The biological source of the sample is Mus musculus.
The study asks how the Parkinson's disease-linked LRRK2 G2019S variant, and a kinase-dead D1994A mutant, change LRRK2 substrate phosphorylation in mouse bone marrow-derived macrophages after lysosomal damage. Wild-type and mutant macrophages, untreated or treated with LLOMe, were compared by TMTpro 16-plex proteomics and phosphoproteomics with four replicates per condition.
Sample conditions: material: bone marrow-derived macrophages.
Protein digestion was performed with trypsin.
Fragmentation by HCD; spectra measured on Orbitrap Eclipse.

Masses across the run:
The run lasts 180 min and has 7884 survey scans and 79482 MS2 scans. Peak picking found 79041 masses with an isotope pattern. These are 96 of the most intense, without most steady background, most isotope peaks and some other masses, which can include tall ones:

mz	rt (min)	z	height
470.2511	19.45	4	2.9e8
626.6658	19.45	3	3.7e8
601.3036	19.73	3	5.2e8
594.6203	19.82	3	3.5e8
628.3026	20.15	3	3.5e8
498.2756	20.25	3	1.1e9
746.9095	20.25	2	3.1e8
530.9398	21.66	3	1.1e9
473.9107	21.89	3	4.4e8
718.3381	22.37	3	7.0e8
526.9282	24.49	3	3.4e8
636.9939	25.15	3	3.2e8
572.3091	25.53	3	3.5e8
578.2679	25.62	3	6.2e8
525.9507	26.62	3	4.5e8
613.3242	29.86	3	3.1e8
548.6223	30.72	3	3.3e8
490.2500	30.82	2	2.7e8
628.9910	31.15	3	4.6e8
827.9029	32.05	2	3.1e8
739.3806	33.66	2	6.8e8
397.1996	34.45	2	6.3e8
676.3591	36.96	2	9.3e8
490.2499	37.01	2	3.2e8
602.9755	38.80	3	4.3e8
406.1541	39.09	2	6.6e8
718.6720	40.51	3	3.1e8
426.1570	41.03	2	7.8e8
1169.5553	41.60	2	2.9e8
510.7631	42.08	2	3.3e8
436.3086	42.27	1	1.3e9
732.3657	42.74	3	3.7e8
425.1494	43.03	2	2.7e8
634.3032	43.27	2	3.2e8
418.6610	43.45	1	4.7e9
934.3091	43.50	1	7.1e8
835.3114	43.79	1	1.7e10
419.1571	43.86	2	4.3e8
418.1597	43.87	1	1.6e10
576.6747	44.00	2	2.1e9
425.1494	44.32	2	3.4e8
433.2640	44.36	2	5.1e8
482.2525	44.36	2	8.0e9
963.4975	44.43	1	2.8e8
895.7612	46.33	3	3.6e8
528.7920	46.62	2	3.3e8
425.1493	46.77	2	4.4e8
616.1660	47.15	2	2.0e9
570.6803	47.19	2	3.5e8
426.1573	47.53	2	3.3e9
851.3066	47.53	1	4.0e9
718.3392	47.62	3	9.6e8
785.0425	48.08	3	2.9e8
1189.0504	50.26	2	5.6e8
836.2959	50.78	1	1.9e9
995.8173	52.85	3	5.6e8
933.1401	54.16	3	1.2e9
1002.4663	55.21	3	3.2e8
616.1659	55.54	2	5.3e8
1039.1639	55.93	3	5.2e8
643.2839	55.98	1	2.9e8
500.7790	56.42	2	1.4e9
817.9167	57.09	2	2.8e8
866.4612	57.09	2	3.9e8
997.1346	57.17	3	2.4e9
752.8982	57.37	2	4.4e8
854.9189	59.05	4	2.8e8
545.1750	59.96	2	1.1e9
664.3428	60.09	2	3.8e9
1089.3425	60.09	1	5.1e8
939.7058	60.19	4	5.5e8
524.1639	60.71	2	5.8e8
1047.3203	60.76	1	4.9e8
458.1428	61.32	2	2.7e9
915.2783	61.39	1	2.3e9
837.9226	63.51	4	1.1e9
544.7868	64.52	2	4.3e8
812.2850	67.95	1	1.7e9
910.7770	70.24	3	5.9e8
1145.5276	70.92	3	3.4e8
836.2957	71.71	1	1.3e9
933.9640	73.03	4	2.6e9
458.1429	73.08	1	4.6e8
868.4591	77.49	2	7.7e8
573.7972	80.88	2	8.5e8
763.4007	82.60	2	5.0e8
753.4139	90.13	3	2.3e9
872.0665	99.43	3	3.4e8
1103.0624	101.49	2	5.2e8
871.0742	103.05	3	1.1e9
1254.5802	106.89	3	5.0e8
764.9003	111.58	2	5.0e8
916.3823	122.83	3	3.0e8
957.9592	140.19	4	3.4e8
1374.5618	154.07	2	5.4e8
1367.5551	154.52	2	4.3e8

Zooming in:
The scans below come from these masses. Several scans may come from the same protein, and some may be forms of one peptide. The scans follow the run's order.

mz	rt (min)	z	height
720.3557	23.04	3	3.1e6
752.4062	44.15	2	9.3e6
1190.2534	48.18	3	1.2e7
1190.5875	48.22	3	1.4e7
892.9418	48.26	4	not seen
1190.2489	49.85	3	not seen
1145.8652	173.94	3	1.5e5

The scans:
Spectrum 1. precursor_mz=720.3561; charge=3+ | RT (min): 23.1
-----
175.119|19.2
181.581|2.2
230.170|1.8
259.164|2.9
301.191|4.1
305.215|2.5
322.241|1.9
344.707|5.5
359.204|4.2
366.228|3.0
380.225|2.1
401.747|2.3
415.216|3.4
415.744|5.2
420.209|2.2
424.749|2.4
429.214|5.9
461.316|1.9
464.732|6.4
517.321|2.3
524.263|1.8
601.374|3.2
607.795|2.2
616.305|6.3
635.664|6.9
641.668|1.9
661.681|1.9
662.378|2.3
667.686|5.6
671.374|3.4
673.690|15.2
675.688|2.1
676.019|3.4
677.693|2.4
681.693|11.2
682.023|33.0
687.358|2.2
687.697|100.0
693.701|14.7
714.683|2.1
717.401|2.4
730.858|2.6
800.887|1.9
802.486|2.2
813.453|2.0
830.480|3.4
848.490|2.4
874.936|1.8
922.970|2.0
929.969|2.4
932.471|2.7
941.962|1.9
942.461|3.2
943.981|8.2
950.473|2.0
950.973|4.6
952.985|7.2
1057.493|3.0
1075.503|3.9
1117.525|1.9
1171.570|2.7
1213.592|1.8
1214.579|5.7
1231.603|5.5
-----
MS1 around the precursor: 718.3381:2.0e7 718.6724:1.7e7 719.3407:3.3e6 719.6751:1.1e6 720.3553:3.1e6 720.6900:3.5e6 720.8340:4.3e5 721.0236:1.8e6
Assignment: [+304.2071]-RAS[+79.9663]SAAPSGSGEAESVRR, highly likely
Peaks accounted for: 175.119: y1 | 259.164: y4^2 | 301.191: b3-H3PO4^2 | 305.215: intact tag | 344.707: b4-H3PO4^2 | 359.204: y6^2 | 380.225: b5-H3PO4^2 | 415.216: y7-NH3^2 | 415.744: b6-H3PO4^2 | 420.209: b5-H2O^2 | 429.214: b5^2 | 461.316: b1 | 464.732: b6^2 | 517.321: y4 | 524.263: y10^2 | 601.374: b3-H3PO4 | 607.795: y12-NH3^2 | 616.305: y12^2 | 687.697: parent-H3PO4^3 | 714.683: parent-NH3^3 | 717.401: y6 | 730.858: y15^2 | 800.887: y17-H3PO4^2 | 830.480: b6-H3PO4 | 943.981: b17-H3PO4^2 | 1117.525: y11-NH3 | 1213.592: y12-H2O | 1214.579: y12-NH3 | 1231.603: y12

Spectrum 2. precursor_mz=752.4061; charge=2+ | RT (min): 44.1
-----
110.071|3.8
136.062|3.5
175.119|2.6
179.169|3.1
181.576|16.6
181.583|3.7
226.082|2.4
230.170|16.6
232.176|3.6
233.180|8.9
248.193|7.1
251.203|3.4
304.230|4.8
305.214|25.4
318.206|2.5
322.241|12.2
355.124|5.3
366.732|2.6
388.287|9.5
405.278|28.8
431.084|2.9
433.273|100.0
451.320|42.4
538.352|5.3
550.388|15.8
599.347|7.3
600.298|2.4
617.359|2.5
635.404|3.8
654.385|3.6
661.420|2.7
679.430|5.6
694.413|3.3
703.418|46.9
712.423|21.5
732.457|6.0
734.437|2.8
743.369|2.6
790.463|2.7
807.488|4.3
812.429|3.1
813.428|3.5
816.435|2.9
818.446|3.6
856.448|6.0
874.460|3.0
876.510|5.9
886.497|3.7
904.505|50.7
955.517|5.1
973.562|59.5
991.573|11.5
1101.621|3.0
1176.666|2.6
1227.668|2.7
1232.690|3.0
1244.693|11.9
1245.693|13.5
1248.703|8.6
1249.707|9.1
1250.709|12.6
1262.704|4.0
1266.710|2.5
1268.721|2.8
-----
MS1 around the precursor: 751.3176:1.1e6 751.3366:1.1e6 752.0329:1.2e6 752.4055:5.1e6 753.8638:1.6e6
Assignment: [+304.2071]-QPS[+79.9663]QEVK[+304.2071], almost certain
Peaks accounted for: 305.214: intact tag | 405.278: a1 | 433.273: b1 | 451.320: y1 | 550.388: y2 | 599.347: b3-H3PO4 | 661.420: y3-H2O | 679.430: y3 | 703.418: parent-H3PO4^2 | 790.463: y4-NH3 | 807.488: y4 | 856.448: b5-H3PO4 | 876.510: y5-H3PO4 | 955.517: b6-H3PO4 | 973.562: y6-H3PO4

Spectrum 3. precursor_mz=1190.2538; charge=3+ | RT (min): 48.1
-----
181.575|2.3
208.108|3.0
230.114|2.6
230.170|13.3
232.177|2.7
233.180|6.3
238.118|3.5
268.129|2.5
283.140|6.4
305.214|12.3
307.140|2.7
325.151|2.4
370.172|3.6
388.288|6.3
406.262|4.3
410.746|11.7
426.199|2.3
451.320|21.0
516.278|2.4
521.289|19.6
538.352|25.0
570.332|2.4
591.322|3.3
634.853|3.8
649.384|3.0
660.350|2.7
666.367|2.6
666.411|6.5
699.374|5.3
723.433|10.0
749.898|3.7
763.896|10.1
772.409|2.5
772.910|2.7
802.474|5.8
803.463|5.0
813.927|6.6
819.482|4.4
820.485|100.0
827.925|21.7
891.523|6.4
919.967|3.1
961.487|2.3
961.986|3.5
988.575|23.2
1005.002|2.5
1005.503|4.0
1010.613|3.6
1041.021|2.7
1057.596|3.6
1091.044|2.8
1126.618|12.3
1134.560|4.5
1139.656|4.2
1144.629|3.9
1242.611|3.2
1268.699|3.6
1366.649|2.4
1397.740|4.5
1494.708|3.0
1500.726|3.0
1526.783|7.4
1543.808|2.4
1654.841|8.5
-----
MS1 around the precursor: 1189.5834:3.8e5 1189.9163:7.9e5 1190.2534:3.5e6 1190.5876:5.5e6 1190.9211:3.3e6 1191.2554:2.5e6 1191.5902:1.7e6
Assignment: [+304.2071]-TDGK[+304.2071]EEEEQPSTSATQSS[+79.9663]PAPGQSK[+304.2071], about even; or [+304.2071]-TDGK[+304.2071]EEEEQPST[+79.9663]SATQSSPAPGQSK[+304.2071], less likely; or [+304.2071]-TDGK[+304.2071]EEEEQPSTS[+79.9663]ATQSSPAPGQSK[+304.2071], less likely; or [+304.2071]-TDGK[+304.2071]EEEEQPS[+79.9663]TSATQSSPAPGQSK[+304.2071], less likely
Same sequence; the site is what is uncertain.
Peaks accounted for under the best match: 230.114: TQ internal | 283.140: PGQ internal | 305.214: intact tag | 370.172: PGQS internal | 406.262: b1 | 410.746: y5^2 | 451.320: y1 | 521.289: b2 | 538.352: y2 | 570.332: b5^2 | 634.853: b6^2 | 649.384: y3-NH3 | 666.411: y3 | 699.374: b7^2 | 723.433: y4 | 763.896: b8^2 | 802.474: y5-H2O | 803.463: y5-NH3 | 820.485: y5 | 827.925: b9^2 | 891.523: y6 | 919.967: b11^2 | 961.487: b12-H2O^2 | 961.986: b12-NH3^2 | 988.575: y7 | 1005.002: b13-H2O^2 | 1005.503: b13-NH3^2 | 1010.613: b4 | 1041.021: b14-NH3^2 | 1057.596: y8-H3PO4 | 1091.044: b15-H2O^2 | 1139.656: b5 | 1144.629: y9-H3PO4 | 1242.611: y9 | 1268.699: b6 | 1397.740: b7 | 1526.783: b8 | 1654.841: b9

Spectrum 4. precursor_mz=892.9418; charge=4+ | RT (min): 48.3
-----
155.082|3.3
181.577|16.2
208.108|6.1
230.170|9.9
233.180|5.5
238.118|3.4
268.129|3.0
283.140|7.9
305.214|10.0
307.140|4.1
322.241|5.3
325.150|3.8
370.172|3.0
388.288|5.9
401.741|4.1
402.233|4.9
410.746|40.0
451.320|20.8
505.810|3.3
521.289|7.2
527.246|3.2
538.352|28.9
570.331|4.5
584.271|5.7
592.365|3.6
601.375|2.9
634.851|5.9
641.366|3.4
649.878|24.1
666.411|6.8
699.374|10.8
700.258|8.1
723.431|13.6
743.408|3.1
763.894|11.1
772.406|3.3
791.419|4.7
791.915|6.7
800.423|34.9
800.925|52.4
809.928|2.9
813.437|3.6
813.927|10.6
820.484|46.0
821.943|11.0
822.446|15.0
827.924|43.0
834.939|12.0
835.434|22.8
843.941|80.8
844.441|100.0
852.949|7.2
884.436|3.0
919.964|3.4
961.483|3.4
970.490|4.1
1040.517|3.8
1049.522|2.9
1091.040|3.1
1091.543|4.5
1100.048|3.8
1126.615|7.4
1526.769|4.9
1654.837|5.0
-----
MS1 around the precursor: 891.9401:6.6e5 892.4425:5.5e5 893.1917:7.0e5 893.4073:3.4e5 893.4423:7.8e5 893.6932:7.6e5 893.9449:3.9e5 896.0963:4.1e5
Assignment: [+304.2071]-TDGK[+304.2071]EEEEQPSTSATQSS[+79.9663]PAPGQSK[+304.2071], more likely than not; or [+304.2071]-TDGK[+304.2071]EEEEQPSTSATQS[+79.9663]SPAPGQSK[+304.2071], less likely; or [+304.2071]-TDGK[+304.2071]EEEEQPSTS[+79.9663]ATQSSPAPGQSK[+304.2071], less likely
Same sequence; the site is what is uncertain.
Peaks accounted for under the best match: 283.140: PGQ internal | 305.214: intact tag | 370.172: PGQS internal | 401.741: y5-H2O^2 | 402.233: y5-NH3^2 | 410.746: y5^2 | 451.320: y1 | 505.810: b4^2 | 521.289: b2 | 538.352: y2 | 570.331: b5^2 | 634.851: b6^2 | 666.411: y3 | 699.374: b7^2 | 723.431: y4 | 763.894: b8^2 | 820.484: y5 | 827.924: b9^2 | 919.964: b11^2 | 961.483: b12-H2O^2 | 970.490: b12^2 | 1040.517: b14-H2O^2 | 1049.522: b14^2 | 1091.040: b15-H2O^2 | 1091.543: b15-NH3^2 | 1100.048: b15^2 | 1526.769: b8 | 1654.837: b9

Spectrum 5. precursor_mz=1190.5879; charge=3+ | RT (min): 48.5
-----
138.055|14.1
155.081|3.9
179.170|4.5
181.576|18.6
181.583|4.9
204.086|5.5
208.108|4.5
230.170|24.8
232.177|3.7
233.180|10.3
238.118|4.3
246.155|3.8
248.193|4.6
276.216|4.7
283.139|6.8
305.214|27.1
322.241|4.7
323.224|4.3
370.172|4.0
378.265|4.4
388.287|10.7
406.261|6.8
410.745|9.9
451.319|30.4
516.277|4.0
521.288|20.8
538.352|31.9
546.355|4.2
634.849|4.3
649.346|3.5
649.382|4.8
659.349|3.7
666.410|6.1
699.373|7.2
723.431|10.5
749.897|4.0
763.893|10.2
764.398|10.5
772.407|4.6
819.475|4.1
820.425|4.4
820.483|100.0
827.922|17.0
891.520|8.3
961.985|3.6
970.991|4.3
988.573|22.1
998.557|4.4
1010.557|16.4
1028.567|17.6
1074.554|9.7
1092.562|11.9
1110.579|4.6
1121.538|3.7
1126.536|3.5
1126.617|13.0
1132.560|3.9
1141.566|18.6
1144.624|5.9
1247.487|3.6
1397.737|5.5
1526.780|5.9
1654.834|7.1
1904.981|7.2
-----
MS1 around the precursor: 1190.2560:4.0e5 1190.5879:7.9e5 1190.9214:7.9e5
Assignment: [+304.2071]-TDGK[+304.2071]EEEEQPSTSATQSS[+79.9663]PAPGQSK[+304.2071] at M+1, more likely than not; or [+304.2071]-TDGK[+304.2071]EEEEQPSTSATQS[+79.9663]SPAPGQSK[+304.2071] at M+1, less likely
Same sequence; the site is what is uncertain.
Peaks accounted for under the best match: 155.081: PG internal | 283.139: PGQ internal | 305.214: intact tag | 370.172: PGQS internal | 378.265: a1 | 406.261: b1 | 410.745: y5^2 | 451.319: y1 | 521.288: b2 | 538.352: y2 | 634.849: b6^2 | 649.382: y3-NH3 | 666.410: y3 | 699.373: b7^2 | 723.431: y4 | 763.893: b8^2 | 764.398: b8^2+i | 820.483: y5 | 827.922: b9^2 | 891.520: y6 | 988.573: y7 | 1144.624: y9-H3PO4 | 1397.737: b7 | 1526.780: b8 | 1654.834: b9

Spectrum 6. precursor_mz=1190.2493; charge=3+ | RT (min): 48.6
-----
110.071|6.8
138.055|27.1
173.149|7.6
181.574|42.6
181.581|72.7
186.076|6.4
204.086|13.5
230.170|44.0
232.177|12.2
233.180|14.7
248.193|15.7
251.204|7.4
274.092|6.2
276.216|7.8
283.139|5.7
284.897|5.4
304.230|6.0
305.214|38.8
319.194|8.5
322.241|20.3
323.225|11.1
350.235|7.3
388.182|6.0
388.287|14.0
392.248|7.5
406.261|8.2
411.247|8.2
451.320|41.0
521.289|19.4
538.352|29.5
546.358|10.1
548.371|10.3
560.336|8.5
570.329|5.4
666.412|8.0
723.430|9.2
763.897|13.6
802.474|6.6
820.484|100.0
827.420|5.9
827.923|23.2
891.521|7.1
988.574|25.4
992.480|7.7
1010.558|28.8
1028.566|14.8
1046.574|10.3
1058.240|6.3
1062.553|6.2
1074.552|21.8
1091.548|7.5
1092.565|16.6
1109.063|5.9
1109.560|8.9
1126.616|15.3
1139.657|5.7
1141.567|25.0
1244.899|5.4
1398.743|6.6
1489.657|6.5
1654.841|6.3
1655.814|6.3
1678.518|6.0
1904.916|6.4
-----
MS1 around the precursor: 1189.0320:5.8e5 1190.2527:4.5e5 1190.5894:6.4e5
Assignment: [+304.2071]-TDGK[+304.2071]EEEEQPSTSATQSS[+79.9663]PAPGQSK[+304.2071], about even; or [+304.2071]-TDGK[+304.2071]EEEEQPSTSATQS[+79.9663]SPAPGQSK[+304.2071], less likely; or [+304.2071]-TDGK[+304.2071]EEEEQPS[+79.9663]TSATQSSPAPGQSK[+304.2071], less likely; or [+304.2071]-TDGK[+304.2071]EEEEQPSTS[+79.9663]ATQSSPAPGQSK[+304.2071], less likely
Same sequence; the site is what is uncertain.
Peaks accounted for under the best match: 283.139: PGQ internal | 305.214: intact tag | 388.182: SATQ internal | 406.261: b1 | 451.320: y1 | 521.289: b2 | 538.352: y2 | 570.329: b5^2 | 666.412: y3 | 723.430: y4 | 763.897: b8^2 | 802.474: y5-H2O | 820.484: y5 | 827.923: b9^2 | 891.521: y6 | 988.574: y7 | 1139.657: b5 | 1654.841: b9

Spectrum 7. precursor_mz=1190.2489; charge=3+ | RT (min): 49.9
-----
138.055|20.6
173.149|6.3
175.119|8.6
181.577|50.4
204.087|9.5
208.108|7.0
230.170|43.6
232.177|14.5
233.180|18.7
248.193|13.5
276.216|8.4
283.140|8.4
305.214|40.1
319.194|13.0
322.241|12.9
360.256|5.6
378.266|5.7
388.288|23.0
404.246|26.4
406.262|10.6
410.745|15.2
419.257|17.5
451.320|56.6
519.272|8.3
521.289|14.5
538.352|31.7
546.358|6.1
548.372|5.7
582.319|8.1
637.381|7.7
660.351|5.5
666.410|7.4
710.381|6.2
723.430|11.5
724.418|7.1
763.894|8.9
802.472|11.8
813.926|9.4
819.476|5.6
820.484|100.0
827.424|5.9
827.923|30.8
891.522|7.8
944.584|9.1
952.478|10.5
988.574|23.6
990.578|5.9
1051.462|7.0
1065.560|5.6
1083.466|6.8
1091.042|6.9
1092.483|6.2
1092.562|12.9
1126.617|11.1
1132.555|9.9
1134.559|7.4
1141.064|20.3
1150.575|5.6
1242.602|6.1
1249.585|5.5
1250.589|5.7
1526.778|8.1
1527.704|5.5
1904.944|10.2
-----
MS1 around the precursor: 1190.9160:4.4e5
Assignment: [+304.2071]-TDGK[+304.2071]EEEEQPSTSATQSS[+79.9663]PAPGQSK[+304.2071], about even; or [+304.2071]-TDGK[+304.2071]EEEEQPSTSATQS[+79.9663]SPAPGQSK[+304.2071], less likely; or [+304.2071]-TDGK[+304.2071]EEEEQPS[+79.9663]TSATQSSPAPGQSK[+304.2071], less likely; or [+304.2071]-TDGK[+304.2071]EEEEQPSTS[+79.9663]ATQSSPAPGQSK[+304.2071], less likely
Same sequence; the site is what is uncertain.
Peaks accounted for under the best match: 283.140: PGQ internal | 305.214: intact tag | 378.266: a1 | 406.262: b1 | 410.745: y5^2 | 451.320: y1 | 521.289: b2 | 538.352: y2 | 666.410: y3 | 723.430: y4 | 763.894: b8^2 | 802.472: y5-H2O | 820.484: y5 | 827.923: b9^2 | 891.522: y6 | 988.574: y7 | 1091.042: b15-H2O^2 | 1242.602: y9 | 1526.778: b8

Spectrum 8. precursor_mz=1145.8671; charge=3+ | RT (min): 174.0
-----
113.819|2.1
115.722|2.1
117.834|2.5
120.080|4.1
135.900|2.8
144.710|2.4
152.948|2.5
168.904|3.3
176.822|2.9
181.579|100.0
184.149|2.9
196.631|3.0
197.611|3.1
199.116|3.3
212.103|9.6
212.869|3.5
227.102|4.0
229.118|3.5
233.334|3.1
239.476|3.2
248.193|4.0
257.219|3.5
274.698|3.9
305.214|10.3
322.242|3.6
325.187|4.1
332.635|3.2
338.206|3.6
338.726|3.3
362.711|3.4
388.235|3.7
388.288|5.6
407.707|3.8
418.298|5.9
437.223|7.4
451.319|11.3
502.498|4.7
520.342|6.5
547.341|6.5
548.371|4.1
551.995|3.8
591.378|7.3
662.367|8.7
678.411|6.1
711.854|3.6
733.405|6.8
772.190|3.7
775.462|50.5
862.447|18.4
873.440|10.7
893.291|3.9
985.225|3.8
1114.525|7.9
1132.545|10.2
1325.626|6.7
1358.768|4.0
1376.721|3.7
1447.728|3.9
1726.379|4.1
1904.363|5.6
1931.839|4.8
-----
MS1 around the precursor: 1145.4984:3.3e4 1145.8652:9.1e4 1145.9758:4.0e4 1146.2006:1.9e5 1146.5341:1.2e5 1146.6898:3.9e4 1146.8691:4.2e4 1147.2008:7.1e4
Assignment: [+304.2071]-LEDAESS[+79.9663]NPNLQSLLS[+79.9663]TDALPSAS[+79.9663]K[+304.2071], less likely; or [+304.2071]-LEDAES[+79.9663]SNPNLQSLLS[+79.9663]TDALPSAS[+79.9663]K[+304.2071], less likely; or [+304.2071]-LEDAESS[+79.9663]NPNLQS[+79.9663]LLSTDALPSAS[+79.9663]K[+304.2071], less likely; or [+304.2071]-LEDAES[+79.9663]SNPNLQS[+79.9663]LLSTDALPSAS[+79.9663]K[+304.2071], less likely
Same sequence; the site is what is uncertain.
Peaks accounted for under the best match: 305.214: intact tag | 325.187: PNL internal | 388.235: y5-H3PO4^2 | 418.298: b1 | 437.223: y5^2 | 451.319: y1 | 520.342: y2-H3PO4 | 547.341: b2 | 591.378: y3-H3PO4 | 662.367: b3 | 678.411: y4-H3PO4 | 733.405: b4 | 775.462: y5-H3PO4 | 862.447: b5 | 873.440: y5 | 1132.545: b8-H3PO4

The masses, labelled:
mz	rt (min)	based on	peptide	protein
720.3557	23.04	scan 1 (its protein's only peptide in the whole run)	[+304.2071]-RAS[+79.9663]SAAPSGSGEAESVRR	Pank2 (rests on one peptide)
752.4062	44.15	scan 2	[+304.2071]-QPS[+79.9663]QEVK[+304.2071]	Ep300
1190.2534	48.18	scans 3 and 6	[+304.2071]-TDGK[+304.2071]EEEEQPSTSATQSS[+79.9663]PAPGQSK[+304.2071] (site uncertain)	Ep300
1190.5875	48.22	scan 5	[+304.2071]-TDGK[+304.2071]EEEEQPSTSATQSS[+79.9663]PAPGQSK[+304.2071] at M+1 (site uncertain)	Ep300
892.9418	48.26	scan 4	[+304.2071]-TDGK[+304.2071]EEEEQPSTSATQSS[+79.9663]PAPGQSK[+304.2071] (site uncertain)	Ep300
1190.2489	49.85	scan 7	[+304.2071]-TDGK[+304.2071]EEEEQPSTSATQSS[+79.9663]PAPGQSK[+304.2071] (site uncertain)	Ep300
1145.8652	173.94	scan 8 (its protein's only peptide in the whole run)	[+304.2071]-LEDAESS[+79.9663]NPNLQSLLS[+79.9663]TDALPSAS[+79.9663]K[+304.2071] (only a guess)	Asf1a, if the peptide is right (rests on one peptide)

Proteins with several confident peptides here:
- Scans 2, 3, 4, 5, 6 and 7: 2 peptides of Histone acetyltransferase p300 (Ep300, B2RWS6). These scans cover residues 970-976 and 1020-1044 of its 2412 residues.